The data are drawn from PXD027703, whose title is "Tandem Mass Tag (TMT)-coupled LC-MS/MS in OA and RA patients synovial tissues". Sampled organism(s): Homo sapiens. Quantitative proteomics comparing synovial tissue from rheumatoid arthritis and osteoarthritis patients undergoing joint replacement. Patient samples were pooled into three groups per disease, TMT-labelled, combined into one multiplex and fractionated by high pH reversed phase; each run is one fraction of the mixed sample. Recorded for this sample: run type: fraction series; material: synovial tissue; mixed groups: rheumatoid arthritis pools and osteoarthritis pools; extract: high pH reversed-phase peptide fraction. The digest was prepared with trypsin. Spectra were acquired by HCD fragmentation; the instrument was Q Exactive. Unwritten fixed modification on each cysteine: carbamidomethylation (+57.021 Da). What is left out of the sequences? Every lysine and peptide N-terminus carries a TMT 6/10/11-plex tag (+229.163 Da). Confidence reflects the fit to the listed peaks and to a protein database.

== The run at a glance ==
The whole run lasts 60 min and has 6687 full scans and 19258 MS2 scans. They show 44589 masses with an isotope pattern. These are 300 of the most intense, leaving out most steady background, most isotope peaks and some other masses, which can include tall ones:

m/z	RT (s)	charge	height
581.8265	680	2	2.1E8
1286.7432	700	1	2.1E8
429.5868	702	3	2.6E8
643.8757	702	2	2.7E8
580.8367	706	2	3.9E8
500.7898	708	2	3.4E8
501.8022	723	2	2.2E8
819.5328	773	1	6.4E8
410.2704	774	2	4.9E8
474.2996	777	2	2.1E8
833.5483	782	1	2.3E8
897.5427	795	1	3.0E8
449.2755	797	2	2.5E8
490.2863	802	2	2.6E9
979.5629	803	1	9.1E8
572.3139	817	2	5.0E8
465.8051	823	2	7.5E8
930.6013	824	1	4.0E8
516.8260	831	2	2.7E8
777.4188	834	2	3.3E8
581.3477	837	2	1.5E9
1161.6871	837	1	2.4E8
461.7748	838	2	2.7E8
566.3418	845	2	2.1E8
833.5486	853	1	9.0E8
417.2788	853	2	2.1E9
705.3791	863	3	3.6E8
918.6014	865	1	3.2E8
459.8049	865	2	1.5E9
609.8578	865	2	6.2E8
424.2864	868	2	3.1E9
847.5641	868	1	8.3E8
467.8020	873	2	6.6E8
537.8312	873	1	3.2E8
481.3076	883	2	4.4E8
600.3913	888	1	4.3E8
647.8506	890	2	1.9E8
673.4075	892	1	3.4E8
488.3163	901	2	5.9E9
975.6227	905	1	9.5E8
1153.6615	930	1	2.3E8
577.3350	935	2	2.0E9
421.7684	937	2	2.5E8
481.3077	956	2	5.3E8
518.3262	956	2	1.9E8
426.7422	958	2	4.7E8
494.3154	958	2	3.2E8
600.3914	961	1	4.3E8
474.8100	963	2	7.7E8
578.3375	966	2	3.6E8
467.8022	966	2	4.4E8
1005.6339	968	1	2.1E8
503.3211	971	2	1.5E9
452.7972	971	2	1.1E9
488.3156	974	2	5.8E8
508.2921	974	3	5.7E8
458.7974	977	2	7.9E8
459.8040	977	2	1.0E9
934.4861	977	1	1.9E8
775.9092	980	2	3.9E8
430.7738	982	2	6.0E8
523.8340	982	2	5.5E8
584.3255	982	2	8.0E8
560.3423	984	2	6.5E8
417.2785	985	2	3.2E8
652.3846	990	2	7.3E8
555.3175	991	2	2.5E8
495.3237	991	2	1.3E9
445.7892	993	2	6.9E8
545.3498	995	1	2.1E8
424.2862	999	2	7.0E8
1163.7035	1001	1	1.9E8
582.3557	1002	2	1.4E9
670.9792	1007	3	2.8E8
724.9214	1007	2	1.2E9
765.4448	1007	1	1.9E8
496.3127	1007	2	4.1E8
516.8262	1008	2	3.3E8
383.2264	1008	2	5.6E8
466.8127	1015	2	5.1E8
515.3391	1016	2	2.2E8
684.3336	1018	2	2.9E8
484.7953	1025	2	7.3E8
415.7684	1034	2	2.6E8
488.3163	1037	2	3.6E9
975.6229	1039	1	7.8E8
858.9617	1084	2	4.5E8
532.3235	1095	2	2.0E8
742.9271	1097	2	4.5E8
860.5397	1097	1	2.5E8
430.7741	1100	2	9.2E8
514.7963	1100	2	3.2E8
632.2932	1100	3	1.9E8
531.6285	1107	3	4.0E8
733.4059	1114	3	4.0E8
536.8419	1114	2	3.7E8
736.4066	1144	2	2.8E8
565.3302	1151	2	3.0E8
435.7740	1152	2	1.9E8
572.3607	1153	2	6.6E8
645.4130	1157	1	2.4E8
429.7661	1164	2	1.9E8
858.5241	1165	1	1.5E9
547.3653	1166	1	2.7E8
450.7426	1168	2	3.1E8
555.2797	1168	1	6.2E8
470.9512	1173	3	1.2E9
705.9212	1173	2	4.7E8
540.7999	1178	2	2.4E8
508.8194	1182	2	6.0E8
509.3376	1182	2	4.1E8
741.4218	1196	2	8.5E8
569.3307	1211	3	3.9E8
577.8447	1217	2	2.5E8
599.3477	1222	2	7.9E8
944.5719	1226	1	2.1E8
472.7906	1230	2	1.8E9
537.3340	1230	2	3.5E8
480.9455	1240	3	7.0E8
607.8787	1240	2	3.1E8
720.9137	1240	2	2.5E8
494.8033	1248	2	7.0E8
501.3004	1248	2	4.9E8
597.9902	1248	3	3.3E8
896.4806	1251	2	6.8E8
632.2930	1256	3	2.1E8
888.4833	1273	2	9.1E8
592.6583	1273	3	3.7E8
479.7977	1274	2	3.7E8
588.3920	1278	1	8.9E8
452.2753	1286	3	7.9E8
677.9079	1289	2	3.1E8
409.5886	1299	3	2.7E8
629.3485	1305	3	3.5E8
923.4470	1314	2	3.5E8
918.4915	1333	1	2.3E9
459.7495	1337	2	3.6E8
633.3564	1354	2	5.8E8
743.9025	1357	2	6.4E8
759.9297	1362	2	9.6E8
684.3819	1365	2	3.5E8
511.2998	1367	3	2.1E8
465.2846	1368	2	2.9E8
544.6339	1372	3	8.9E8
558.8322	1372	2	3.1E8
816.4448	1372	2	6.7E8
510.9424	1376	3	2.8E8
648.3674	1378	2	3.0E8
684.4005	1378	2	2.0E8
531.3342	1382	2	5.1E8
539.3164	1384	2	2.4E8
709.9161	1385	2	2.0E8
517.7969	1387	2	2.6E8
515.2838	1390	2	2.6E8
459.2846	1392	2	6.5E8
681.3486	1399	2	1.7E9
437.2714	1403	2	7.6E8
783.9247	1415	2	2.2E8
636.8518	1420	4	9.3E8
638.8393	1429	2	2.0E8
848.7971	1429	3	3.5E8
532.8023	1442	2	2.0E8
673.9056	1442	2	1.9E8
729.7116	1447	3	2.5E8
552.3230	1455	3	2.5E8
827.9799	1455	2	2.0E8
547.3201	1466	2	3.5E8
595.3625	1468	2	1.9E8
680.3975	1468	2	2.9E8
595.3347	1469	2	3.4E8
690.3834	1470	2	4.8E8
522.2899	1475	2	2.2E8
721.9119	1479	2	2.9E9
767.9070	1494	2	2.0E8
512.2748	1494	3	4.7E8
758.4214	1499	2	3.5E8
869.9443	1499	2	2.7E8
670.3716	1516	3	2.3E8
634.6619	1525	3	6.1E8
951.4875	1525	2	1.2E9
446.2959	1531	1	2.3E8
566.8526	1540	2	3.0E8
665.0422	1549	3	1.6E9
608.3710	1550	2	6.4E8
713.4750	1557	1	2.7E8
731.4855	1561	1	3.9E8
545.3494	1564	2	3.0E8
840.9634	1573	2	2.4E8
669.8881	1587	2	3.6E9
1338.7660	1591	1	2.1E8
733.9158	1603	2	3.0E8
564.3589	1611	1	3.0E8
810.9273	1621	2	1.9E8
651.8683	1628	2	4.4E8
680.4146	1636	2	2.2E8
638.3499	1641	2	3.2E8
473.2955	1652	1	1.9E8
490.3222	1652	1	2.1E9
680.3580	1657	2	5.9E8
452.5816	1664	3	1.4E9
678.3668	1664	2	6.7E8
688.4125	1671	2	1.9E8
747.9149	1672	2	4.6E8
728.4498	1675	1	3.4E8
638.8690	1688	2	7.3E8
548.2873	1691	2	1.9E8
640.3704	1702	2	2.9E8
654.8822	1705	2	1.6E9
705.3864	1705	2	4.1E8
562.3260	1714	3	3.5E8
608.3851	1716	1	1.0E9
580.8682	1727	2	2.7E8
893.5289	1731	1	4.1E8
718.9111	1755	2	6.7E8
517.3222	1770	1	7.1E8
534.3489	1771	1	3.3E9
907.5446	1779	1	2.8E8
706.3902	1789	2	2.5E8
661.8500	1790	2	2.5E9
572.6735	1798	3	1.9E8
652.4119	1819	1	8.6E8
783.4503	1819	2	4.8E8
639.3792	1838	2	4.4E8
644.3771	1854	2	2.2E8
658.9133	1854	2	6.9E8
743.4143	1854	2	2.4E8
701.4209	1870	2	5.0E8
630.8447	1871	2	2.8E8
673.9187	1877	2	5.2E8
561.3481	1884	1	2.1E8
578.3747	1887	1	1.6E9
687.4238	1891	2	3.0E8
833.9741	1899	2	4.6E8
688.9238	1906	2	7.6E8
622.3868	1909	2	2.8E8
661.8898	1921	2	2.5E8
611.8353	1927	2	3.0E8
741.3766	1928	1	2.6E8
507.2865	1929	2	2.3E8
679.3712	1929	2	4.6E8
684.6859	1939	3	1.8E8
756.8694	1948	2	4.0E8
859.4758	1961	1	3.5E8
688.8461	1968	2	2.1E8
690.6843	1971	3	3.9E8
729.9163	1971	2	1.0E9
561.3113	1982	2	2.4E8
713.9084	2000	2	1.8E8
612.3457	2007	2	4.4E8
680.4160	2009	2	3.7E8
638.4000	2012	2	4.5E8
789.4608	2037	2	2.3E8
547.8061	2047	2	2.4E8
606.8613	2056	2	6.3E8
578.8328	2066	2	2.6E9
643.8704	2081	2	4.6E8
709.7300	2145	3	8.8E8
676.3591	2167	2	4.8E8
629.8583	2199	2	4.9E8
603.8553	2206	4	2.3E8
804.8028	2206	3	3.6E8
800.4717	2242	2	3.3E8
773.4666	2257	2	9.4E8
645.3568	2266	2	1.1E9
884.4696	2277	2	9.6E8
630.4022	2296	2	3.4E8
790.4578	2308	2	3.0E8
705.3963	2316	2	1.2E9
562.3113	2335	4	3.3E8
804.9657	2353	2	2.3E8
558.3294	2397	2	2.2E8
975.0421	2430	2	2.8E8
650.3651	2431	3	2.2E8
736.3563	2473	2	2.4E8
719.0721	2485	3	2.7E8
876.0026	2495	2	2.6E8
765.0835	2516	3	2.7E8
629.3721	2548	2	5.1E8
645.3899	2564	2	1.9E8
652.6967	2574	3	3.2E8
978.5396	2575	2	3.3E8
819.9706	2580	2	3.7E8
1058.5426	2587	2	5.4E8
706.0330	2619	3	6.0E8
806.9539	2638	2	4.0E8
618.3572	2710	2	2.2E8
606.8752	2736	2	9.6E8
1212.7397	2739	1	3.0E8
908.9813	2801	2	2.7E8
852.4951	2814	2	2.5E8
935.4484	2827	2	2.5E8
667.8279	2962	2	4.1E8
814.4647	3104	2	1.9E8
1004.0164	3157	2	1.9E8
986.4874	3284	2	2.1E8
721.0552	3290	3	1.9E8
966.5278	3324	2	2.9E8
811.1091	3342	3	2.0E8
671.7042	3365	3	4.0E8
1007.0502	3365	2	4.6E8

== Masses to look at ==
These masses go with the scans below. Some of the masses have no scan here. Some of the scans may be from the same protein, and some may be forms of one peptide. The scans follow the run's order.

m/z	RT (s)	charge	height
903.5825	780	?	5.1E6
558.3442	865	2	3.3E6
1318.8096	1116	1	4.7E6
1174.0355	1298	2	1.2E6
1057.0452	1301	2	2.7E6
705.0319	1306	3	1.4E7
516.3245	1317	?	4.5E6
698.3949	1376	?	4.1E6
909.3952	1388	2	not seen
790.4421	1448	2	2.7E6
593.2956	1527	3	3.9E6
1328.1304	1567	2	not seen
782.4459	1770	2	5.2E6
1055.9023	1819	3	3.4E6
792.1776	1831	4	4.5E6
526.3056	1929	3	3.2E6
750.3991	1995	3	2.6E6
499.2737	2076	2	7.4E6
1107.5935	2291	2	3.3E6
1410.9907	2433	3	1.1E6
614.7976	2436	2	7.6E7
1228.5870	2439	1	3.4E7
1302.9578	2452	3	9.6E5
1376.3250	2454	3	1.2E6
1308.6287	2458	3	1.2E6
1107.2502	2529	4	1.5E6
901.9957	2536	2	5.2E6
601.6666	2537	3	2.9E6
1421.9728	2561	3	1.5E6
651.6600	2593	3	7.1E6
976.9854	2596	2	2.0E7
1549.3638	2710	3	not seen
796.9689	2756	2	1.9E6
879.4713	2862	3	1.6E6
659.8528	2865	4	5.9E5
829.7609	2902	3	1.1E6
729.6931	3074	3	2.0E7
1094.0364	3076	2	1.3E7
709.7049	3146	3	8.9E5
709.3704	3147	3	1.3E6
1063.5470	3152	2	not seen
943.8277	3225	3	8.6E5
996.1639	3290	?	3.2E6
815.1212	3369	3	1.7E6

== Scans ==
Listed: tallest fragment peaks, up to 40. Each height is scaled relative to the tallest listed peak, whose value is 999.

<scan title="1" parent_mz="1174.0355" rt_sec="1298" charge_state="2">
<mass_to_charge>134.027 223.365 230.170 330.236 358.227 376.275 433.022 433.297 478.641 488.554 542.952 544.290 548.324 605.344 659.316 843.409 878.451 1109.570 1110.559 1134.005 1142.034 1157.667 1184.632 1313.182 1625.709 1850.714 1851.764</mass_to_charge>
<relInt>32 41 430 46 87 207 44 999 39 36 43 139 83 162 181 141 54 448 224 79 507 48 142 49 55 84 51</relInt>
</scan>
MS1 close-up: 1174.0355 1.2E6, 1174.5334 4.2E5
Proposed peptide: QGENGQMM(+15.99)SCTCLGN(+0.98)GK [low, 50%]; else QGENGQM(+15.99)MSCTCLGN(+0.98)GK [low, 50%]
Protein: Fibronectin (FN1, P02751)
Identified fragments (first sequence): 230.170 = cleaved tag; 330.236 = a(1); 358.227 = b(1); 376.275 = y(1); 433.297 = y(2); 544.290 = b(3); 548.324 = y(3); 605.344 = y(4); 843.409 = b(6); 878.451 = y(6); 1142.034 = p-64^2

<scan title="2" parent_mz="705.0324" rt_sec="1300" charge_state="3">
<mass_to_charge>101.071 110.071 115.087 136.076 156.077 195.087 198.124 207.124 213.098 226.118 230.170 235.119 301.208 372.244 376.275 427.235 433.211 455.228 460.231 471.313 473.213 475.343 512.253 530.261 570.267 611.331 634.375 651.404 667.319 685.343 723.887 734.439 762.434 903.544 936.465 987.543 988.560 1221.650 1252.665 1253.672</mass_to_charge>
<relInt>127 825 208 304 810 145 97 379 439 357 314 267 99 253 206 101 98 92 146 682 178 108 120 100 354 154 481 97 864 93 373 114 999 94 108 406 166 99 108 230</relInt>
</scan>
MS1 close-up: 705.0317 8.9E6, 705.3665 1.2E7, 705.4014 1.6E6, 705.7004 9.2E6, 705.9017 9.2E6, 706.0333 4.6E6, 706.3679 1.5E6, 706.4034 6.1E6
Proposed peptide: AAVYQPQPHPQPPPYGH [high, 99%]
Protein: Fibronectin (FN1, P02751)
Identified fragments: 101.071 = immonium Q; 110.071 = immonium H; 136.076 = immonium Y; 156.077 = y(1); 195.087 = y(2)-18; 198.124 = internal-QP-28; 207.124 = internal-PH-28; 213.098 = y(2); 226.118 = internal-QP; 230.170 = cleaved tag; 235.119 = internal-PH; 301.208 = b(1); 372.244 = b(2); 455.228 = internal-PPPY; 460.231 = internal-PQPH; 471.313 = b(3); 473.213 = y(4); 512.253 = internal-PPPYG; 570.267 = y(5); 611.331 = b(9)^2; 634.375 = b(4); 667.319 = y(6); 685.343 = internal-PQPHPQ; 723.887 = b(11)^2; 734.439 = a(5); 762.434 = b(5); 987.543 = b(7); 1221.650 = b(9)

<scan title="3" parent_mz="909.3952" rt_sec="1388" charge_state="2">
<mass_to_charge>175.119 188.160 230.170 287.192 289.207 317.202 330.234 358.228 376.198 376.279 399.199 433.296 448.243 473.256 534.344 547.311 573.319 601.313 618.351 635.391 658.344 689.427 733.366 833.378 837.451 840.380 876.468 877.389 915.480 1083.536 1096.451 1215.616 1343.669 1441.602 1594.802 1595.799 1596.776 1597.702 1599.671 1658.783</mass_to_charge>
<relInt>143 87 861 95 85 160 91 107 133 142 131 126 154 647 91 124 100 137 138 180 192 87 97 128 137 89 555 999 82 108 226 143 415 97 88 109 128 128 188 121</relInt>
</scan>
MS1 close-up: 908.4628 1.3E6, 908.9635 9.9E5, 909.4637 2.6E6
Proposed peptide: M(+15.99)MVDCTCLGEGSGR [medium, 70%]
Protein: Fibronectin (FN1, P02751), if the peptide is right
Identified fragments: 175.119 = y(1); 230.170 = cleaved tag; 376.198 = y(4); 658.344 = b(4)-64; 1096.451 = y(10); 1441.602 = y(13)

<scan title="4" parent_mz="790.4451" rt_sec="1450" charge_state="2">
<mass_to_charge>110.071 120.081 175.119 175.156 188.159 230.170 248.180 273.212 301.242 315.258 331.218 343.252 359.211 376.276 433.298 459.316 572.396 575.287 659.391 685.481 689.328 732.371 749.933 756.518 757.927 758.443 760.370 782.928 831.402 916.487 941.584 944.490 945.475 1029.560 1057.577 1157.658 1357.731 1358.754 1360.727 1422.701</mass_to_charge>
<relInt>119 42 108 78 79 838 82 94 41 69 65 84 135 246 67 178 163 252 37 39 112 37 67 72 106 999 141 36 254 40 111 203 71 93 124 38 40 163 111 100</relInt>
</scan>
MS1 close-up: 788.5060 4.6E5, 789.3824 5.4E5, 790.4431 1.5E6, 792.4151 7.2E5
Proposed peptide: ETDNAAIIM(+15.99)K [high, 99%]
Protein: Glia maturation factor gamma (GMFG, O60234)
Identified fragments: 230.170 = cleaved tag; 331.218 = a(1); 359.211 = b(1); 376.276 = y(1); 459.316 = y(2)-64; 572.396 = y(3)-64; 575.287 = b(3); 685.481 = y(4)-64; 689.328 = b(4); 732.371 = a(5); 756.518 = y(5)-64; 758.443 = p-64^2; 760.370 = b(5); 831.402 = b(6); 916.487 = a(7); 944.490 = b(7); 1057.577 = b(8)

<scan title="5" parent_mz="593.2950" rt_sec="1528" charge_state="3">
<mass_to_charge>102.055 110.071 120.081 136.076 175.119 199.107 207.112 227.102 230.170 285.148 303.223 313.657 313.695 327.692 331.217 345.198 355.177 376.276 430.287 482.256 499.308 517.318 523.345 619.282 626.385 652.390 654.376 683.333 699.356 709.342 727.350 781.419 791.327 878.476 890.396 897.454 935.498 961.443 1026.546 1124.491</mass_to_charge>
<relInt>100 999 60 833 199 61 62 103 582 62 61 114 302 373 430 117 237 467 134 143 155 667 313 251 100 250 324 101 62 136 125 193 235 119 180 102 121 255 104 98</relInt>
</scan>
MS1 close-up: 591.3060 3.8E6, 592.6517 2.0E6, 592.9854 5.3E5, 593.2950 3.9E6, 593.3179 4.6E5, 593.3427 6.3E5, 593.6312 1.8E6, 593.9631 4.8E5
Proposed peptide: TVSHYAVGDEWER [high, 99%]
Protein: Fibronectin (FN1, P02751)
Identified fragments: 102.055 = immonium E; 110.071 = immonium H; 136.076 = immonium Y; 175.119 = y(1); 230.170 = cleaved tag; 303.223 = a(1); 327.692 = b(4)^2; 331.217 = b(1); 430.287 = b(2); 499.308 = b(3)-18; 517.318 = b(3); 619.282 = y(4); 626.385 = a(4); 654.376 = b(4); 791.327 = y(6); 890.396 = y(7); 961.443 = y(8); 1026.546 = b(8)-18; 1124.491 = y(9)

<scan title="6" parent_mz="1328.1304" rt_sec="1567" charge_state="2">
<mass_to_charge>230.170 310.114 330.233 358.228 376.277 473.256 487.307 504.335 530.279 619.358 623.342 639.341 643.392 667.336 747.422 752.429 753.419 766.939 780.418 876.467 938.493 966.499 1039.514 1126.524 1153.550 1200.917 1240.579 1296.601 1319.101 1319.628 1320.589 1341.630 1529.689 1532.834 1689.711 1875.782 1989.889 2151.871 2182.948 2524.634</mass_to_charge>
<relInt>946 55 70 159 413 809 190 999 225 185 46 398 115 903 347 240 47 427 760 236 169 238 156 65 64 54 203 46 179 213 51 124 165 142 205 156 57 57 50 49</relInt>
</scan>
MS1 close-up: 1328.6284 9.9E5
Proposed peptide: QDGHLWCSTTSNYEQDQK [high, 99%]
Protein: Fibronectin (FN1, P02751)
Identified fragments: 230.170 = cleaved tag; 310.114 = internal-DGH; 330.233 = a(1); 358.228 = b(1); 376.277 = y(1); 473.256 = b(2); 487.307 = y(2)-17; 504.335 = y(2); 530.279 = b(3); 619.358 = y(3); 639.341 = a(4); 667.336 = b(4); 747.422 = y(4); 752.429 = a(5); 780.418 = b(5); 876.467 = y(5); 966.499 = b(6); 1039.514 = y(6); 1126.524 = b(7); 1153.550 = y(7); 1240.579 = y(8); 1296.601 = b(9)-18; 1319.101 = p-18^2; 1319.628 = p-17^2; 1341.630 = y(9)

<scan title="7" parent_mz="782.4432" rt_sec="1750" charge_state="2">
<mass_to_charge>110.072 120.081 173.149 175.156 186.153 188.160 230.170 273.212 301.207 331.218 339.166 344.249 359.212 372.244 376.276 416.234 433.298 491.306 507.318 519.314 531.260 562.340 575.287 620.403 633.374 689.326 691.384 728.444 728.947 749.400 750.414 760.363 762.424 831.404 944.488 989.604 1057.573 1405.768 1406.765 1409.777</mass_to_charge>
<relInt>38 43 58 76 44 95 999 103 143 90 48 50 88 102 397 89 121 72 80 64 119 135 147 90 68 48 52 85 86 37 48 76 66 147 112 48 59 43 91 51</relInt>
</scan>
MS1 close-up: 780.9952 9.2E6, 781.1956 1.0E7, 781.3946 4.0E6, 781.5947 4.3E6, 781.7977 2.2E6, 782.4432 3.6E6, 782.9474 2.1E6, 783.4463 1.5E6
Compared with scan 4, this peptide measures about 16.00 Da lighter. Shared peaks include that scan's b(1), b(3), b(4), b(5), b(6), b(7), b(8) and y(1).
Proposed peptide: ETDNAAIIMK [high, 99%]
Protein: Glia maturation factor gamma (GMFG, O60234)
Identified fragments: 230.170 = cleaved tag; 331.218 = a(1); 359.212 = b(1); 376.276 = y(1); 507.318 = y(2); 575.287 = b(3); 620.403 = y(3); 689.326 = b(4); 760.363 = b(5); 831.404 = b(6); 944.488 = b(7); 989.604 = y(7); 1057.573 = b(8)

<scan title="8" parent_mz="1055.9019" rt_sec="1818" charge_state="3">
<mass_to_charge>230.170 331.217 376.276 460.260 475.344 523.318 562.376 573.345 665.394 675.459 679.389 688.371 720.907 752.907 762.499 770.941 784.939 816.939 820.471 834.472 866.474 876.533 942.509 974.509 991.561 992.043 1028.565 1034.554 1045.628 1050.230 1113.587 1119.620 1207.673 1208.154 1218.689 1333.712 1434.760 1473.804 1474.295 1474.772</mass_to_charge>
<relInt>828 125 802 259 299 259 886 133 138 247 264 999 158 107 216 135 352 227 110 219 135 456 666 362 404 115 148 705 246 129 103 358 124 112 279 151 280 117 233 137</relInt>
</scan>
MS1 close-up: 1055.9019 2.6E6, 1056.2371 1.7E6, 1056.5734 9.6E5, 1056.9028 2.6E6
Proposed peptide: TEIDKPSQM(+15.99)QVTDVQDNSISVK [high, 99%]
Protein: Fibronectin (FN1, P02751)
Identified fragments: 230.170 = cleaved tag; 331.217 = b(1); 376.276 = y(1); 460.260 = b(2); 475.344 = y(2); 523.318 = b(5)^2; 562.376 = y(3); 573.345 = b(3); 675.459 = y(4); 679.389 = b(8)^2; 688.371 = b(4); 752.907 = b(9)^2; 762.499 = y(5); 816.939 = b(10)^2; 866.474 = b(11)^2; 876.533 = y(6); 974.509 = b(13)^2; 991.561 = y(7); 1045.628 = b(5); 1050.230 = p-17^3; 1119.620 = y(8); 1218.689 = y(9); 1333.712 = y(10); 1434.760 = y(11)

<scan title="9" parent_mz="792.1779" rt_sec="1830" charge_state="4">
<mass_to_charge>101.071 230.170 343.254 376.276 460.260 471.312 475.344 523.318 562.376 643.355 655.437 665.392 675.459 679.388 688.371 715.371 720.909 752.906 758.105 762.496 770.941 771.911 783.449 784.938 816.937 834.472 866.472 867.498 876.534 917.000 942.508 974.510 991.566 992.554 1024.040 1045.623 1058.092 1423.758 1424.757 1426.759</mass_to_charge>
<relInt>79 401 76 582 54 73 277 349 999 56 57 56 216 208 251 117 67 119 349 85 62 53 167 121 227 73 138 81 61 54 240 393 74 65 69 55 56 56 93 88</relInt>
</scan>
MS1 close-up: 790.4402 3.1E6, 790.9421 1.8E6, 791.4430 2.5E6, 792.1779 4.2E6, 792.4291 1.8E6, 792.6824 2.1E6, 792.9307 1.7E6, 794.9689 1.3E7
Same neutral mass as scan 8, in a different charge state and at about the same time. The peaks in common include that scan's b(13)^2, y(1), y(2), y(3), y(4), y(5), y(6) and y(7).
Proposed peptide: TEIDKPSQM(+15.99)QVTDVQDNSISVK [high, 99%]
Protein: Fibronectin (FN1, P02751)
Identified fragments: 101.071 = immonium Q; 230.170 = cleaved tag; 376.276 = y(1); 460.260 = b(2); 475.344 = y(2); 523.318 = b(5)^2; 562.376 = y(3); 675.459 = y(4); 679.388 = b(8)^2; 688.371 = b(4); 752.906 = b(9)^2; 762.496 = y(5); 816.937 = b(10)^2; 866.472 = b(11)^2; 876.534 = y(6); 917.000 = b(12)^2; 974.510 = b(13)^2; 991.566 = y(7); 1024.040 = b(14)^2; 1045.623 = b(5)

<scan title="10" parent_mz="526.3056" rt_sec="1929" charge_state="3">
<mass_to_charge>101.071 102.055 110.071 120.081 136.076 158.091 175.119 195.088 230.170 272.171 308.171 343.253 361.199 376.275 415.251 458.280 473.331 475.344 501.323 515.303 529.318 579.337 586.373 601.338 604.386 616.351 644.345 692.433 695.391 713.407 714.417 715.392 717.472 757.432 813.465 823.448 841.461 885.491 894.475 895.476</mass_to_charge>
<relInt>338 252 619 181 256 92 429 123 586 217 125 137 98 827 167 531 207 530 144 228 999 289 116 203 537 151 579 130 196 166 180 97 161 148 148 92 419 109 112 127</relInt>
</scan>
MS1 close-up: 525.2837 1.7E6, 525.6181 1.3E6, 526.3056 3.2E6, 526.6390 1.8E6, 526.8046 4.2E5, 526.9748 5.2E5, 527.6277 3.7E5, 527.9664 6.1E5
Proposed peptide: VGEEIQIGHIPR [high, 98%]
Protein: Fibronectin (FN1, P02751)
Identified fragments: 101.071 = immonium Q; 102.055 = immonium E; 110.071 = immonium H; 158.091 = y(1)-17; 175.119 = y(1); 230.170 = cleaved tag; 272.171 = y(2); 308.171 = internal-IGH; 515.303 = b(3); 579.337 = y(5); 616.351 = a(4); 644.345 = b(4); 757.432 = b(5); 885.491 = b(6)

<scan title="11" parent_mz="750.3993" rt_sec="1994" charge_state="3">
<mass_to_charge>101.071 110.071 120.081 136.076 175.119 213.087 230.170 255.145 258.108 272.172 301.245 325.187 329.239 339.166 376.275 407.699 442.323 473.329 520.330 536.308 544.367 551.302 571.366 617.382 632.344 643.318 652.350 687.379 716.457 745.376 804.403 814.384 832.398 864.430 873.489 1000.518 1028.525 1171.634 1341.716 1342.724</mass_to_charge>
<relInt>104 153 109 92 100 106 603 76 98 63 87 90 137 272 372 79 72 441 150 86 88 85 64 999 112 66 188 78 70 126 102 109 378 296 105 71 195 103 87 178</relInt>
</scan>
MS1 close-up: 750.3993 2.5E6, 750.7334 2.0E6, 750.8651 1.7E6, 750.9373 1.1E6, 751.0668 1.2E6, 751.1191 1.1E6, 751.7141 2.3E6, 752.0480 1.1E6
Proposed peptide: GETGGNSPVQEFTVPGSK [fairly high, 90%]
Protein: Fibronectin (FN1, P02751)
Identified fragments: 101.071 = immonium Q; 120.081 = immonium F; 230.170 = cleaved tag; 325.187 = internal-PVQ; 376.275 = y(1); 520.330 = y(3); 617.382 = y(4); 652.350 = y(10)-17^2; 716.457 = y(5); 745.376 = b(6); 804.403 = a(7); 814.384 = b(7)-18; 832.398 = b(7); 1028.525 = b(9)

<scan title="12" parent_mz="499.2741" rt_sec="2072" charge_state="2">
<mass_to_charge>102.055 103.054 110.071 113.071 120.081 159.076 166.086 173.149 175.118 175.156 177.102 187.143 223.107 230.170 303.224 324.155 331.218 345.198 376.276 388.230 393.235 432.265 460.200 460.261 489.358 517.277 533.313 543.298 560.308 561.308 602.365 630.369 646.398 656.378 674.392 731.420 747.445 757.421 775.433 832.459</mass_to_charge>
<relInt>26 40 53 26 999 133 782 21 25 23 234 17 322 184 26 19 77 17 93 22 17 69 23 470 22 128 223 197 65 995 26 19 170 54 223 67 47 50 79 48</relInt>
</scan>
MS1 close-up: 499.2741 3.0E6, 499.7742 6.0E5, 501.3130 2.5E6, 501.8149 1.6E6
Proposed peptide: TETITGF [high, 99%]
Protein: Fibronectin (FN1, P02751)
Identified fragments: 102.055 = immonium E; 120.081 = immonium F; 159.076 = internal-TG; 166.086 = y(1); 223.107 = y(2); 230.170 = cleaved tag; 303.224 = a(1); 324.155 = y(3); 331.218 = b(1); 432.265 = a(2); 460.261 = b(2); 533.313 = a(3); 543.298 = b(3)-18; 561.308 = b(3); 646.398 = a(4); 656.378 = b(4)-18; 674.392 = b(4); 747.445 = a(5); 775.433 = b(5); 832.459 = b(6)

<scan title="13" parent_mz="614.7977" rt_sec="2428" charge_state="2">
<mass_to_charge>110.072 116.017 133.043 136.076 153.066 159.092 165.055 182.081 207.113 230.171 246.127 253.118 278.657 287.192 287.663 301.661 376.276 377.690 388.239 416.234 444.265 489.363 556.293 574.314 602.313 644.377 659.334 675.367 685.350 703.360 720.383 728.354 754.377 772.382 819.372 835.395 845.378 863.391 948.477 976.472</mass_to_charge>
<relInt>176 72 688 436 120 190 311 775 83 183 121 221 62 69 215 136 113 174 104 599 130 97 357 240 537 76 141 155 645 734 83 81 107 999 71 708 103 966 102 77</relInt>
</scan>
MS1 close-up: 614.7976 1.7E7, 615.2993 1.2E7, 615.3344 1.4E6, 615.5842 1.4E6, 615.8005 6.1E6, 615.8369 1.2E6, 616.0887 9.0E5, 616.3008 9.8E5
Proposed peptide: GEWTCIAY [high, 99%]
Protein: Fibronectin (FN1, P02751)
Identified fragments: 133.043 = immonium C(cam); 136.076 = immonium Y; 159.092 = immonium W; 182.081 = y(1); 230.171 = cleaved tag; 253.118 = y(2); 287.192 = b(1); 388.239 = a(2); 416.234 = b(2); 574.314 = a(3); 602.313 = b(3); 675.367 = a(4); 685.350 = b(4)-18; 703.360 = b(4); 835.395 = a(5); 845.378 = b(5)-18; 863.391 = b(5); 948.477 = a(6); 976.472 = b(6)

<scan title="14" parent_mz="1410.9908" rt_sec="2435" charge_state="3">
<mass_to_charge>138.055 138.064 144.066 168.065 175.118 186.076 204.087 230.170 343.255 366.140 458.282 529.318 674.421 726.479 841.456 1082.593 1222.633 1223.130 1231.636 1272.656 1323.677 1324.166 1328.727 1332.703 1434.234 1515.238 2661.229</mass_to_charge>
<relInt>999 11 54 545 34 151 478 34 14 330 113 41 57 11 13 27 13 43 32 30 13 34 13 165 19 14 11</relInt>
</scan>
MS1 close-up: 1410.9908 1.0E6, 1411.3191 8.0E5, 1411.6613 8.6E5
Proposed peptide: LDAPTNLQFVNETDSTVLVR carrying about 1769 Da of N-glycan of unsettled composition, taking the precursor as the M+1 isotope peak [fairly high, 90%]
Protein: Fibronectin (FN1, P02751)
Identified fragments: 138.055 = HexNAc fragment; 144.066 = HexNAc fragment; 168.065 = HexNAc-2H2O; 175.118 = y(1); 186.076 = HexNAc-H2O; 204.087 = HexNAc; 230.170 = cleaved tag; 343.255 = b(1); 366.140 = HexHexNAc; 458.282 = b(2); 529.318 = b(3); 674.421 = y(6); 841.456 = b(6); 1082.593 = b(8); 1328.727 = b(10); 1332.703 = Y1^2; 1434.234 = Y2^2; 1515.238 = Y3^2

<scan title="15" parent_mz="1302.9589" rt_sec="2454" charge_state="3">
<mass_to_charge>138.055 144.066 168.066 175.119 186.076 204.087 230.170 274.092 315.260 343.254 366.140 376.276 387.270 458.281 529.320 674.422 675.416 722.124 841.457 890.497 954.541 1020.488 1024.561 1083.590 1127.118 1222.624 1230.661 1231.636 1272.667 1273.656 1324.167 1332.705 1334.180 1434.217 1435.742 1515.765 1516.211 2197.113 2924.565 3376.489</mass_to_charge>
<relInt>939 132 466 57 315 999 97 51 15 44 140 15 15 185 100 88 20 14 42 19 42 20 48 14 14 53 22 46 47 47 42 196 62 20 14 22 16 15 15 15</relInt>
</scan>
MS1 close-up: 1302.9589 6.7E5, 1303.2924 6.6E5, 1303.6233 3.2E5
Proposed peptide: LDAPTNLQFVNETDSTVLVR, glycosylated (about 1445 Da of glycan, composition uncertain), taking the precursor as the M+1 isotope peak [fairly high, 90%]
Protein: Fibronectin (FN1, P02751)
Identified fragments: 138.055 = HexNAc fragment; 144.066 = HexNAc fragment; 168.066 = HexNAc-2H2O; 175.119 = y(1); 186.076 = HexNAc-H2O; 204.087 = HexNAc; 230.170 = cleaved tag; 315.260 = a(1); 343.254 = b(1); 366.140 = HexHexNAc; 387.270 = y(3); 458.281 = b(2); 529.320 = b(3); 674.422 = y(6); 841.457 = b(6); 890.497 = y(8); 954.541 = b(7); 1332.705 = Y1^2; 1434.217 = Y2^2

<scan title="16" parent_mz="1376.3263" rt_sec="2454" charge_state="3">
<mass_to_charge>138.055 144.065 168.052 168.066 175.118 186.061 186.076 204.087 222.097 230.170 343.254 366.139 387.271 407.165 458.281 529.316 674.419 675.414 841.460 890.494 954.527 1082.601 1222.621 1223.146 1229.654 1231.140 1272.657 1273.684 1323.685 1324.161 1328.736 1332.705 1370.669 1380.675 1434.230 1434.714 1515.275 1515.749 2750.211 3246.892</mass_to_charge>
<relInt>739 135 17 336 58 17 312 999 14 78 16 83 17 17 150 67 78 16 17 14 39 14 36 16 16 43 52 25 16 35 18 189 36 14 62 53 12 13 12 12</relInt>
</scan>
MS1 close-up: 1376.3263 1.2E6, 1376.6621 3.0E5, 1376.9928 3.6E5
Proposed peptide: LDAPTNLQFVNETDSTVLVR carrying about 1664 Da of N-glycan of unsettled composition, taking the precursor as the M+2 isotope peak [fairly high, 90%]
Protein: Fibronectin (FN1, P02751)
Identified fragments: 138.055 = HexNAc fragment; 144.065 = HexNAc fragment; 168.066 = HexNAc-2H2O; 175.118 = y(1); 186.076 = HexNAc-H2O; 204.087 = HexNAc; 230.170 = cleaved tag; 343.254 = b(1); 366.139 = HexHexNAc; 387.271 = y(3); 458.281 = b(2); 529.316 = b(3); 674.419 = y(6); 841.460 = b(6); 890.494 = y(8); 1082.601 = b(8); 1229.654 = b(9); 1328.736 = b(10); 1332.705 = Y1^2; 1434.230 = Y2^2; 1515.275 = Y3^2

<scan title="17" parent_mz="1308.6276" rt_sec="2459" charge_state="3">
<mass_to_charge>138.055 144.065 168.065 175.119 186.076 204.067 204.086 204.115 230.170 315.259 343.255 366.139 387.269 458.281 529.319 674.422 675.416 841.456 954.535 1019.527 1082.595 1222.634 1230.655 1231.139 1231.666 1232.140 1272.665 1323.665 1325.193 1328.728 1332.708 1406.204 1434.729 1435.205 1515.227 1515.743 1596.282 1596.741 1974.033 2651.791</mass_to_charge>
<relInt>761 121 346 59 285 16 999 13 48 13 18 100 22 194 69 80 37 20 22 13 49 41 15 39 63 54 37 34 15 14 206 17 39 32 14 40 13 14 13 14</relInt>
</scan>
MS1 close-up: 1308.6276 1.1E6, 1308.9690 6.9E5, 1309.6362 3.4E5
Proposed peptide: LDAPTNLQFVN(+1460.53)ETDSTVLVR picked at isotope +2 [fairly high, 90%]
Protein: Fibronectin (FN1, P02751)
Identified fragments: 138.055 = HexNAc fragment; 144.065 = HexNAc fragment; 168.065 = HexNAc-2H2O; 175.119 = y(1); 186.076 = HexNAc-H2O; 204.086 = HexNAc; 230.170 = cleaved tag; 315.259 = a(1); 343.255 = b(1); 366.139 = HexHexNAc; 387.269 = y(3); 458.281 = b(2); 529.319 = b(3); 674.422 = y(6); 841.456 = b(6); 954.535 = b(7); 1019.527 = y(9); 1082.595 = b(8); 1231.139 = Y0^2; 1328.728 = b(10); 1332.708 = Y1^2; 1596.282 = Y4^2

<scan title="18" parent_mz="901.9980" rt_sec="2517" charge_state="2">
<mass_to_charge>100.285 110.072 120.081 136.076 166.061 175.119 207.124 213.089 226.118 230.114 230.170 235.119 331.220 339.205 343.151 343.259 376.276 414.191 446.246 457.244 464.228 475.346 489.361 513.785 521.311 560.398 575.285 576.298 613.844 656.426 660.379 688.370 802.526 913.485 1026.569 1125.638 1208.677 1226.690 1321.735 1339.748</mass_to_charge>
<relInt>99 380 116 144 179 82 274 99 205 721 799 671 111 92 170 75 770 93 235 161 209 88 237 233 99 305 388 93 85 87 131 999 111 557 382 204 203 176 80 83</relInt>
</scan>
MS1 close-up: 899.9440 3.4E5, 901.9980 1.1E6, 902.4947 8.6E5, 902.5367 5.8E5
Proposed peptide: TDELPQLVTLPHPN [high, 99%]
Protein: Fibronectin (FN1, P02751)
Identified fragments: 110.072 = immonium H; 207.124 = internal-PH-28; 213.089 = y(2)-17; 226.118 = internal-PQ; 230.114 = y(2); 230.170 = cleaved tag; 235.119 = internal-PH; 331.220 = b(1); 339.205 = internal-LPQ; 446.246 = b(2); 464.228 = y(4); 575.285 = b(3); 660.379 = a(4); 688.370 = b(4); 913.485 = b(6); 1026.569 = b(7); 1125.638 = b(8); 1208.677 = b(9)-18; 1226.690 = b(9); 1321.735 = b(10)-18; 1339.748 = b(10)

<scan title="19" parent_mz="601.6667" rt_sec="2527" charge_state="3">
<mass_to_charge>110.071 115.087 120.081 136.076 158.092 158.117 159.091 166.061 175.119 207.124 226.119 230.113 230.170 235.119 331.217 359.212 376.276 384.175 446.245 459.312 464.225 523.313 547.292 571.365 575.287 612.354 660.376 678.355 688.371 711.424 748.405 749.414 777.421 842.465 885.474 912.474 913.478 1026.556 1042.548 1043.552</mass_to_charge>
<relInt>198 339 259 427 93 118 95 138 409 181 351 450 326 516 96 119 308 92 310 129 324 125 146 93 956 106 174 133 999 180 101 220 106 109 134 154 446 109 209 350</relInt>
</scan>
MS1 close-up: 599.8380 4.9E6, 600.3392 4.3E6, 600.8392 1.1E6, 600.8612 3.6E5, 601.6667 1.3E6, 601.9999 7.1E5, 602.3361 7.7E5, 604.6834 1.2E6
The same neutral mass as scan 18, in a different charge state and at about the same time. Recurring here: scan 18's b(1), b(2), b(3), b(4), b(6), b(7), y(2) and y(4).
Proposed peptide: TDELPQLVTLPHPN [high, 99%]
Protein: Fibronectin (FN1, P02751)
Identified fragments: 110.071 = immonium H; 207.124 = internal-PH-28; 226.119 = internal-PQ; 230.113 = y(2); 230.170 = cleaved tag; 235.119 = internal-PH; 331.217 = b(1); 446.245 = b(2); 464.225 = y(4); 547.292 = a(3); 575.287 = b(3); 660.376 = a(4); 678.355 = y(6); 688.371 = b(4); 777.421 = y(7); 913.478 = b(6); 1026.556 = b(7)

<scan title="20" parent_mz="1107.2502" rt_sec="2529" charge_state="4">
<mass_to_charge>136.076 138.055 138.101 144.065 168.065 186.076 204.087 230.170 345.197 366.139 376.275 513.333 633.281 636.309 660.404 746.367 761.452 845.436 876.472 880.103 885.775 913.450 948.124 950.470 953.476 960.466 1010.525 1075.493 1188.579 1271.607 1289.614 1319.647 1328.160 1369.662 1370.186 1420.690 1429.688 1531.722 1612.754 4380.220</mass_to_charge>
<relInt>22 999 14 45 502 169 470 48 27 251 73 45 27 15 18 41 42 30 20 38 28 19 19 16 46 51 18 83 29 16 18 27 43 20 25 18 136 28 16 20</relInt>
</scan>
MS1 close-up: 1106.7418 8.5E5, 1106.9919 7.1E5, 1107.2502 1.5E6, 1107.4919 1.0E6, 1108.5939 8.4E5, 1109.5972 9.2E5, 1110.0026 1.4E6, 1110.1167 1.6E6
Proposed peptide: DQCIVDDITYNVNDTFHK plus an N-glycan near 1769 Da; its composition is open, taking the precursor as the M+2 isotope peak [fairly high, 90%]
Protein: Fibronectin (FN1, P02751)
Identified fragments: 136.076 = immonium Y; 138.055 = HexNAc fragment; 144.065 = HexNAc fragment; 168.065 = HexNAc-2H2O; 186.076 = HexNAc-H2O; 204.087 = HexNAc; 230.170 = cleaved tag; 345.197 = b(1); 366.139 = HexHexNAc; 376.275 = y(1); 513.333 = y(2); 633.281 = b(3); 660.404 = y(3); 746.367 = b(4); 761.452 = y(4); 845.436 = b(5); 876.472 = y(5); 885.775 = Y0^3; 953.476 = Y1^3; 960.466 = b(6); 1075.493 = b(7); 1188.579 = b(8); 1271.607 = b(9)-18; 1289.614 = b(9); 1328.160 = Y0^2; 1429.688 = Y1^2

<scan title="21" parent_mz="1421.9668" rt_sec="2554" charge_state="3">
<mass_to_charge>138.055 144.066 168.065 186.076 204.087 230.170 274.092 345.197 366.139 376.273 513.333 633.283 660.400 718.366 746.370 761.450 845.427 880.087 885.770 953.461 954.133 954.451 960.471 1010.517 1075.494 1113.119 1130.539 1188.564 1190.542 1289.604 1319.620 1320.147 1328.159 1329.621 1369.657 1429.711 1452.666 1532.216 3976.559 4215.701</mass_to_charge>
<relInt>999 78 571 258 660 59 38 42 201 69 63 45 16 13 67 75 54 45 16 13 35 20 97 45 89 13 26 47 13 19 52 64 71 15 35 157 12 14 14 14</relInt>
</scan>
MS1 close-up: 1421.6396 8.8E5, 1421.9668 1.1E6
Proposed peptide: DQCIVDDITYNVNDTFHK, glycosylated (about 1607 Da of glycan, composition uncertain), taking the precursor as the M+2 isotope peak [fairly high, 90%]
Protein: Fibronectin (FN1, P02751)
Identified fragments: 138.055 = HexNAc fragment; 144.066 = HexNAc fragment; 168.065 = HexNAc-2H2O; 186.076 = HexNAc-H2O; 204.087 = HexNAc; 230.170 = cleaved tag; 345.197 = b(1); 366.139 = HexHexNAc; 376.273 = y(1); 513.333 = y(2); 633.283 = b(3); 660.400 = y(3); 746.370 = b(4); 761.450 = y(4); 845.427 = b(5); 885.770 = Y0^3; 953.461 = Y1^3; 960.471 = b(6); 1075.494 = b(7); 1188.564 = b(8); 1289.604 = b(9); 1328.159 = Y0^2; 1429.711 = Y1^2; 1452.666 = b(10)

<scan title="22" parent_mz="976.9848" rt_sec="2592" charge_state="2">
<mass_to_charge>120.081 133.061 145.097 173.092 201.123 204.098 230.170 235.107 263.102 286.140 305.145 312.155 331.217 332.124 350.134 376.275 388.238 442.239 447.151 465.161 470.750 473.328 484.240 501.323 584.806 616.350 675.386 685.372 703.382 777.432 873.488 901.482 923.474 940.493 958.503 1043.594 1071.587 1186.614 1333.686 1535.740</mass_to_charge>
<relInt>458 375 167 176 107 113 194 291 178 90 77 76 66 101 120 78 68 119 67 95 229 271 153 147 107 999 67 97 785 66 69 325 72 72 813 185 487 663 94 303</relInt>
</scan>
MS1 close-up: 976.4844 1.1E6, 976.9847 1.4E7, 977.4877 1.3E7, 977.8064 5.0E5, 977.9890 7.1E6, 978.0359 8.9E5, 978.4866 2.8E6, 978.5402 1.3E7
Proposed peptide: TGLDSPTGIDFSDITAN [high, 99%]
Protein: Fibronectin (FN1, P02751)
Identified fragments: 120.081 = immonium F; 133.061 = y(1); 145.097 = internal-TA-28; 173.092 = internal-TA; 204.098 = y(2); 230.170 = cleaved tag; 235.107 = internal-FS; 263.102 = internal-DF; 286.140 = internal-GLD; 305.145 = y(3); 331.217 = b(1); 332.124 = internal-DFS-18; 350.134 = internal-DFS; 388.238 = b(2); 465.161 = internal-DFSD; 473.328 = a(3); 484.240 = internal-PTGID; 501.323 = b(3); 616.350 = b(4); 675.386 = a(5); 685.372 = b(5)-18; 703.382 = b(5); 873.488 = a(7); 901.482 = b(7); 940.493 = b(8)-18; 958.503 = b(8); 1043.594 = a(9); 1071.587 = b(9); 1186.614 = b(10); 1333.686 = b(11); 1535.740 = b(13)

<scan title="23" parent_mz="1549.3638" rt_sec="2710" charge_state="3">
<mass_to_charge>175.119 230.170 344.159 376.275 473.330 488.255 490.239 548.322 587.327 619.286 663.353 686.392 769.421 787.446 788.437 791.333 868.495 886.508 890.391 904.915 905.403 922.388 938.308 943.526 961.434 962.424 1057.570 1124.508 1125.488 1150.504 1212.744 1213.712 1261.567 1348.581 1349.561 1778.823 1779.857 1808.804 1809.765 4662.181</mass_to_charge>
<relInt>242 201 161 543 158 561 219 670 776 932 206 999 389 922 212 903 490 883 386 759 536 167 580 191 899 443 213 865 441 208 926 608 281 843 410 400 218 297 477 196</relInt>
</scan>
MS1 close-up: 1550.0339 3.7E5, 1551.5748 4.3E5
Proposed peptide: EEVVTVGNSVN(+0.98)EGLNQPTDDSCFDPYTVSHYAVGDEWER picked at isotope +1 [low, 45%]; else EEVVTVGNSVNEGLN(+0.98)QPTDDSCFDPYTVSHYAVGDEWER picked at isotope +1 [very low, 30%]; else EEVVTVGNSVNEGLNQPTDDSCFDPYTVSHYAVGDEWER picked at isotope +2 [very low, 10%]; else EEVVTVGNSVNEGLNQ(+0.98)PTDDSCFDPYTVSHYAVGDEWER picked at isotope +1 [very low, 5%]
Protein: Fibronectin (FN1, P02751)
Identified fragments (first sequence): 175.119 = y(1); 230.170 = cleaved tag; 488.255 = b(2); 490.239 = y(3); 587.327 = b(3); 619.286 = y(4); 686.392 = b(4); 769.421 = b(5)-18; 787.446 = b(5); 791.333 = y(6); 868.495 = b(6)-18; 886.508 = b(6); 890.391 = y(7); 904.915 = y(15)^2; 943.526 = b(7); 961.434 = y(8); 962.424 = y(16)^2; 1057.570 = b(8); 1124.508 = y(9); 1150.504 = y(19)-18^2; 1261.567 = y(10); 1348.581 = y(11); 1808.804 = y(15)

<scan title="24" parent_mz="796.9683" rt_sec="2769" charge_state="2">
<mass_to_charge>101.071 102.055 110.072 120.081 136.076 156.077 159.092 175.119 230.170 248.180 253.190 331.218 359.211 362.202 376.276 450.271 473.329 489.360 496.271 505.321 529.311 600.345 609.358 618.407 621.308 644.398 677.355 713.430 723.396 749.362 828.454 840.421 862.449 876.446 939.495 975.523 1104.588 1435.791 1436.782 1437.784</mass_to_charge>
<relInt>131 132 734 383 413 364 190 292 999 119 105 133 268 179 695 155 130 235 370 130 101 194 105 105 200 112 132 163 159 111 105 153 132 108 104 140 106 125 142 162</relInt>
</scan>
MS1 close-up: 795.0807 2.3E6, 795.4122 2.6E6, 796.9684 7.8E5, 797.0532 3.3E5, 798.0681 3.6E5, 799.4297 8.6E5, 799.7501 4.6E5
Proposed peptide: EFDAGIIELK [high, 99%]
Protein: Nesprin-1 (SYNE1, Q8NF91)
Identified fragments: 102.055 = immonium E; 120.081 = immonium F; 230.170 = cleaved tag; 331.218 = a(1); 359.211 = b(1); 376.276 = y(1); 489.360 = y(2); 609.358 = y(9)-17^2; 618.407 = y(3); 621.308 = b(3); 749.362 = b(5); 862.449 = b(6); 975.523 = b(7); 1104.588 = b(8)
Further peaks fit a co-eluting peptide: EHINLGCDMDFDIAGPSIR (3+), giving 175.119 = y(1); 496.271 = b(2); 529.311 = y(5); 600.345 = y(6); 713.430 = y(7); 723.396 = b(4); 828.454 = y(8)

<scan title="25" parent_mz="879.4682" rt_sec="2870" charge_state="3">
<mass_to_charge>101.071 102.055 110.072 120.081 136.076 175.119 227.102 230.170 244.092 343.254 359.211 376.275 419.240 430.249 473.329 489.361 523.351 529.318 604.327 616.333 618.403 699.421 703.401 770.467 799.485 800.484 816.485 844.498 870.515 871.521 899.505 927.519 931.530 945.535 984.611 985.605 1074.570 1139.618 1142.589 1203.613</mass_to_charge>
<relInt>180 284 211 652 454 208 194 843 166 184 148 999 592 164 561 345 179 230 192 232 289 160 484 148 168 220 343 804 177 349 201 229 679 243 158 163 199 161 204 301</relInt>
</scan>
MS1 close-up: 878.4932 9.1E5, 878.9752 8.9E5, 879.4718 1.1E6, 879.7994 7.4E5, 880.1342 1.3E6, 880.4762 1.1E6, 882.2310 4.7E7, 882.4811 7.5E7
Proposed peptide: QM(+15.99)VVLEEEFQNISPEELK [high, 99%]
Protein: Glia maturation factor gamma (GMFG, O60234)
Identified fragments: 101.071 = immonium Q; 102.055 = immonium E; 120.081 = immonium F; 227.102 = internal-PE; 230.170 = cleaved tag; 376.275 = y(1); 489.361 = y(2); 604.327 = b(3); 618.403 = y(3); 703.401 = b(4); 816.485 = b(5); 844.498 = y(5); 927.519 = b(6)-18; 931.530 = y(6); 945.535 = b(6); 1074.570 = b(7); 1139.618 = b(8)-64; 1203.613 = b(8)

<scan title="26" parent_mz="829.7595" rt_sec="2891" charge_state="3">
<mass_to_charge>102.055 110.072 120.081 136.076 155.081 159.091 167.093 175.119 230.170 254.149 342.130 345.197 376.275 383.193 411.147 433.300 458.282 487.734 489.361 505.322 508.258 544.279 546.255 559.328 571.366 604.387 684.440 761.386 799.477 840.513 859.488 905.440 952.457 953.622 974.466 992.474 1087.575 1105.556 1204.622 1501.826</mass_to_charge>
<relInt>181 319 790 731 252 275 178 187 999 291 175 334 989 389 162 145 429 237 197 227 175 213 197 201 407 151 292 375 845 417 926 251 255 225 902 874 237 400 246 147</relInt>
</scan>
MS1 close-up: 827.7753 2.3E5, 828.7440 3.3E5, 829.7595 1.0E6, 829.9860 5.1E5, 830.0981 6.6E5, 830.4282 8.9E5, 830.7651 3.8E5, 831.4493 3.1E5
Proposed peptide: EVTSDSGSIVVSGLTPGVEYVY [fairly high, 90%]
Protein: Fibronectin (FN1, P02751)
Identified fragments: 102.055 = immonium E; 136.076 = immonium Y; 230.170 = cleaved tag; 254.149 = internal-PGV; 383.193 = internal-PGVE; 458.282 = b(2); 546.255 = internal-PGVEY; 559.328 = b(3); 761.386 = b(5); 905.440 = b(7); 974.466 = b(8)-18; 992.474 = b(8); 1105.556 = b(9); 1204.622 = b(10)

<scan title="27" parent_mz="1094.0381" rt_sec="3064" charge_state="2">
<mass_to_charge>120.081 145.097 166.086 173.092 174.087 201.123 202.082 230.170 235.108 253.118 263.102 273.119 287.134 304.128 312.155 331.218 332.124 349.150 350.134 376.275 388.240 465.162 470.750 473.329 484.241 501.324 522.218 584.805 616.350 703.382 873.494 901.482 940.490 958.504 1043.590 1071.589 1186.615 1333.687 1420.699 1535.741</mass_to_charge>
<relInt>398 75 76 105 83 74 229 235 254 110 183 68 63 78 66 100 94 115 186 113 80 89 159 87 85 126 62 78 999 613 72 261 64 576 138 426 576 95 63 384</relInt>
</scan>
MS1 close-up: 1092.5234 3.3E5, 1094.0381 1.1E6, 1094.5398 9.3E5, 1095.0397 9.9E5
Relative to scan 22, the neutral mass is about 234.11 Da heavier. The peaks in common include that scan's b(4), b(5), b(7), b(8), b(9), b(10), b(11) and b(13).
Proposed peptide: TGLDSPTGIDFSDITANSF [high, 99%]
Protein: Fibronectin (FN1, P02751)
Identified fragments: 120.081 = immonium F; 145.097 = internal-TA-28; 166.086 = y(1); 173.092 = internal-TA; 174.087 = internal-NS-28; 202.082 = internal-NS; 230.170 = cleaved tag; 235.108 = y(2)-18; 253.118 = y(2); 263.102 = internal-DF; 273.119 = internal-ANS; 287.134 = internal-TAN; 331.218 = b(1); 349.150 = y(3)-18; 350.134 = y(3)-17; 388.240 = b(2); 465.162 = internal-DFSD; 473.329 = a(3); 484.241 = internal-PTGID; 501.324 = b(3); 522.218 = y(5)-17; 616.350 = b(4); 703.382 = b(5); 901.482 = b(7); 940.490 = b(8)-18; 958.504 = b(8); 1043.590 = a(9); 1071.589 = b(9); 1186.615 = b(10); 1333.687 = b(11); 1535.741 = b(13)

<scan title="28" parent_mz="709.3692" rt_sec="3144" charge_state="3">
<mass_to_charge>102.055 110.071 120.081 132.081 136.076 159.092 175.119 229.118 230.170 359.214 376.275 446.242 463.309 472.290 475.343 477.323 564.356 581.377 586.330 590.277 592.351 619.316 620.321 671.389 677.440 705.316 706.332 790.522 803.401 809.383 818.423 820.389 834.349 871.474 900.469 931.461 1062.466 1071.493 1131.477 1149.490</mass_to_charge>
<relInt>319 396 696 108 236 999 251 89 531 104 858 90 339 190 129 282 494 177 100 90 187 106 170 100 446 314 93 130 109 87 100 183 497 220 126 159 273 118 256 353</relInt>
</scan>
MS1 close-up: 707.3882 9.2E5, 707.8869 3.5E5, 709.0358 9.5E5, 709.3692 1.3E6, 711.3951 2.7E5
Proposed peptide: CEADELDSWLLSTK picked at isotope +1 [high, 98%]
Protein: Nesprin-1 (SYNE1, Q8NF91)
Identified fragments: 102.055 = immonium E; 159.092 = immonium W; 229.118 = internal-LD; 230.170 = cleaved tag; 376.275 = y(1); 477.323 = y(2); 564.356 = y(3); 590.277 = b(3); 677.440 = y(4); 790.522 = y(5); 834.349 = b(5); 1062.466 = b(7); 1131.477 = b(8)-18; 1149.490 = b(8)

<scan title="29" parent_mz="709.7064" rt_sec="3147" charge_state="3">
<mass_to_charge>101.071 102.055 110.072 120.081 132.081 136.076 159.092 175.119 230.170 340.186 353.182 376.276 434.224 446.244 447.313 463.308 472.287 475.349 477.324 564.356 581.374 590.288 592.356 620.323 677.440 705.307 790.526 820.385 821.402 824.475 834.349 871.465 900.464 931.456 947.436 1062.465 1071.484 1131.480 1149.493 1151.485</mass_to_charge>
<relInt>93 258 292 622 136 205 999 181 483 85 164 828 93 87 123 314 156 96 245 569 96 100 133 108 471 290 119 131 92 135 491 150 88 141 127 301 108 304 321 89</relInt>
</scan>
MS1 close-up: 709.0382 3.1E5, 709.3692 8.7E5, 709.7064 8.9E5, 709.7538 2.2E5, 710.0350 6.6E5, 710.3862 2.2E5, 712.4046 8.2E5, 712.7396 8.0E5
Proposed peptide: CEADELDSWLLSTK picked at isotope +2 [high, 99%]
Protein: Nesprin-1 (SYNE1, Q8NF91)
Identified fragments: 102.055 = immonium E; 159.092 = immonium W; 230.170 = cleaved tag; 376.276 = y(1); 477.324 = y(2); 564.356 = y(3); 677.440 = y(4); 705.307 = b(4); 790.526 = y(5); 834.349 = b(5); 947.436 = b(6); 1062.465 = b(7); 1131.480 = b(8)-18; 1149.493 = b(8)

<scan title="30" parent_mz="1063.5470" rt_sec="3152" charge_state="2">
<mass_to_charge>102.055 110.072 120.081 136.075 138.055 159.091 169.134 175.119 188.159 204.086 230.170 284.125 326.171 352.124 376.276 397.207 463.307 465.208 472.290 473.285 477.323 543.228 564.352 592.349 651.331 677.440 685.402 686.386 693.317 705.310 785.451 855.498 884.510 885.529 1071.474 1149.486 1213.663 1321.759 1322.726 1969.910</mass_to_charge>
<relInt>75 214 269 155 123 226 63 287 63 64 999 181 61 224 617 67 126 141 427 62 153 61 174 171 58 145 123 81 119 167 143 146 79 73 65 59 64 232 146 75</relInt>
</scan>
Proposed peptide: CEADELDSWLLSTK picked at isotope +1 [fairly high, 90%]
Protein: Nesprin-1 (SYNE1, Q8NF91)
Identified fragments: 102.055 = immonium E; 159.091 = immonium W; 230.170 = cleaved tag; 376.276 = y(1); 477.323 = y(2); 564.352 = y(3); 677.440 = y(4); 705.310 = b(4); 1149.486 = b(8)

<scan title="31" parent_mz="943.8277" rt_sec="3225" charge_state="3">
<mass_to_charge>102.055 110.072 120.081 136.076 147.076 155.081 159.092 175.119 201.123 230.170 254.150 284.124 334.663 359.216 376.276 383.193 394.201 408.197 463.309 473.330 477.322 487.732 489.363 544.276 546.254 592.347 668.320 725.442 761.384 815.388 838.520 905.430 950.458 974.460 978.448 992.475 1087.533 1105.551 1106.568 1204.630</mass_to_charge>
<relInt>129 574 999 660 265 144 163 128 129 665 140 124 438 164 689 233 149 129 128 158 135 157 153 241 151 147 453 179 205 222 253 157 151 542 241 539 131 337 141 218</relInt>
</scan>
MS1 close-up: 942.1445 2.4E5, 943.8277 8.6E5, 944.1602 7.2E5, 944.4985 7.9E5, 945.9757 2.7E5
Relative to scan 26, the neutral mass is about 342.20 Da heavier. Recurring here: that scan's b(5), b(7), b(8), b(9) and b(10).
Proposed peptide: EVTSDSGSIVVSGLTPGVEYVYTIQ [fairly high, 90%]
Protein: Fibronectin (FN1, P02751)
Identified fragments: 102.055 = immonium E; 136.076 = immonium Y; 147.076 = y(1); 230.170 = cleaved tag; 254.150 = internal-PGV; 359.216 = b(1); 383.193 = internal-PGVE; 546.254 = internal-PGVEY; 761.384 = b(5); 905.430 = b(7); 974.460 = b(8)-18; 992.475 = b(8); 1087.533 = b(9)-18; 1105.551 = b(9); 1204.630 = b(10)

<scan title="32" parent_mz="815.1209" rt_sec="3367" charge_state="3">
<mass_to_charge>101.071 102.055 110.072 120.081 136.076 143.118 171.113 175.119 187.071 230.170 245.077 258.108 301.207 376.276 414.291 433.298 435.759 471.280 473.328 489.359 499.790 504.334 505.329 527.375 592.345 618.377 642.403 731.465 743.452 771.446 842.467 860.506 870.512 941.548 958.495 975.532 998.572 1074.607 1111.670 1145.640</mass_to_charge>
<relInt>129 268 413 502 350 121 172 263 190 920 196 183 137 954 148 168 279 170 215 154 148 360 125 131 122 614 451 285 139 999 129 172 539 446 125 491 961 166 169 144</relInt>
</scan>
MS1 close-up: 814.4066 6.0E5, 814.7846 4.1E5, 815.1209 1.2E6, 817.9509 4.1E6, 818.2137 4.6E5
Proposed peptide: AILDEVAGLGEAVDELNQK picked at isotope +1 [high, 99%]
Protein: Nesprin-1 (SYNE1, Q8NF91)
Identified fragments: 101.071 = immonium Q; 102.055 = immonium E; 143.118 = internal-VA-28; 171.113 = internal-VA; 187.071 = internal-GE; 230.170 = cleaved tag; 245.077 = internal-DE; 258.108 = internal-GEA; 301.207 = b(1); 376.276 = y(1); 414.291 = b(2); 504.334 = y(2); 527.375 = b(3); 618.377 = y(3); 642.403 = b(4); 731.465 = y(4); 743.452 = a(5); 771.446 = b(5); 860.506 = y(5); 870.512 = b(6); 941.548 = b(7); 958.495 = y(16)^2; 975.532 = y(6); 998.572 = b(8); 1074.607 = y(7); 1145.640 = y(8)

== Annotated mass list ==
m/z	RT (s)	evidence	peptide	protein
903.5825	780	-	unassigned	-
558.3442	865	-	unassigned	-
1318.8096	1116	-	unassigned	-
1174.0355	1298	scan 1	QGENGQMM(+15.99)SCTCLGN(+0.98)GK (site uncertain)	FN1
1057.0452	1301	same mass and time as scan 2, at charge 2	AAVYQPQPHPQPPPYGH	FN1
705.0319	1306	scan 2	AAVYQPQPHPQPPPYGH	FN1
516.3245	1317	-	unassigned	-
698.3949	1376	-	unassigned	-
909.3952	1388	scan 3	M(+15.99)MVDCTCLGEGSGR (uncertain)	FN1, if the peptide is right
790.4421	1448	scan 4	ETDNAAIIM(+15.99)K	GMFG
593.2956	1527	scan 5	TVSHYAVGDEWER	FN1
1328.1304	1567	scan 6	QDGHLWCSTTSNYEQDQK	FN1
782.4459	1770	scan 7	ETDNAAIIMK	GMFG
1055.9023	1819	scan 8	TEIDKPSQM(+15.99)QVTDVQDNSISVK	FN1
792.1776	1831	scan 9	TEIDKPSQM(+15.99)QVTDVQDNSISVK	FN1
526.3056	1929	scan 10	VGEEIQIGHIPR	FN1
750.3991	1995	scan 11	GETGGNSPVQEFTVPGSK	FN1
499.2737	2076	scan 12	TETITGF	FN1
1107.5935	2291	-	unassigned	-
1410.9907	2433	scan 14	LDAPTNLQFVNETDSTVLVR plus an N-glycan near 1769 Da; its composition is open, taking the precursor as the M+1 isotope peak	FN1
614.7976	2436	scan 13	GEWTCIAY	FN1
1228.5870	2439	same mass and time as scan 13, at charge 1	GEWTCIAY	FN1
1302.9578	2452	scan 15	LDAPTNLQFVNETDSTVLVR carrying about 1445 Da of N-glycan of unsettled composition, taking the precursor as the M+1 isotope peak	FN1
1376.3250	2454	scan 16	LDAPTNLQFVNETDSTVLVR with an N-glycan of about 1664 Da, composition not settled, taking the precursor as the M+2 isotope peak	FN1
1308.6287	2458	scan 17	LDAPTNLQFVN(+1460.53)ETDSTVLVR picked at isotope +2	FN1
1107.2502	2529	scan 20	DQCIVDDITYNVNDTFHK with an N-glycan of about 1769 Da, composition not settled, taking the precursor as the M+2 isotope peak	FN1
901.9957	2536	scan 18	TDELPQLVTLPHPN	FN1
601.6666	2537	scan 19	TDELPQLVTLPHPN	FN1
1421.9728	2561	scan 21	DQCIVDDITYNVNDTFHK, glycosylated (about 1607 Da of glycan, composition uncertain), taking the precursor as the M+2 isotope peak	FN1
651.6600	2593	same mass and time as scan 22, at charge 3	TGLDSPTGIDFSDITAN	FN1
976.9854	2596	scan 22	TGLDSPTGIDFSDITAN	FN1
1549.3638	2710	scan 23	EEVVTVGNSVN(+0.98)EGLNQPTDDSCFDPYTVSHYAVGDEWER picked at isotope +1 (uncertain)	FN1
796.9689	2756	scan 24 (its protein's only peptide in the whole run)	EFDAGIIELK	SYNE1 (rests on one peptide)
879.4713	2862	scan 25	QM(+15.99)VVLEEEFQNISPEELK	GMFG
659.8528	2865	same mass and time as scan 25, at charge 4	QM(+15.99)VVLEEEFQNISPEELK	GMFG
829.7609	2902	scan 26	EVTSDSGSIVVSGLTPGVEYVY	FN1
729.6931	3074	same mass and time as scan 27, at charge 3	TGLDSPTGIDFSDITANSF	FN1
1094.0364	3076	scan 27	TGLDSPTGIDFSDITANSF	FN1
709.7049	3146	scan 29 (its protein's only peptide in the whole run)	CEADELDSWLLSTK picked at isotope +2	SYNE1 (rests on one peptide)
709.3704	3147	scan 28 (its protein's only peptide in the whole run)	CEADELDSWLLSTK picked at isotope +1	SYNE1 (rests on one peptide)
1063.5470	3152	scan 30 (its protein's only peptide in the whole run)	CEADELDSWLLSTK picked at isotope +1	SYNE1 (rests on one peptide)
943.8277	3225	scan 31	EVTSDSGSIVVSGLTPGVEYVYTIQ	FN1
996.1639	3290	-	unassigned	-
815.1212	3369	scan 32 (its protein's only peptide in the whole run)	AILDEVAGLGEAVDELNQK picked at isotope +1	SYNE1 (rests on one peptide)

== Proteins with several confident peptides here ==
- Scans 1, 2, 5, 6, 8, 9, 10, 11, 12, 13, 14, 15, 16, 17, 18, 19, 20, 21, 22, 23, 26, 27 and 31: 17 peptides of Fibronectin (FN1, P02751). These scans cover residues 291-307, 380-397, 504-511, 516-533, 997-1016, 1130-1154, 1447-1465, 1574-1591, 1631-1652, 1929-1935, 2082-2095, 2171-2182, 2276-2314 and 2358-2374 of its 2477 residues. Scan 3 may belong here too.
- Scans 4, 7 and 25: 2 peptides of Glia maturation factor gamma (GMFG, O60234). These scans cover residues 26-35 and 41-58 of its 142 residues.
- Scans 24, 28, 29, 30 and 32: 3 peptides of Nesprin-1 (SYNE1, Q8NF91). These scans cover residues 4718-4736, 6090-6103 and 6535-6544 of its 8797 residues.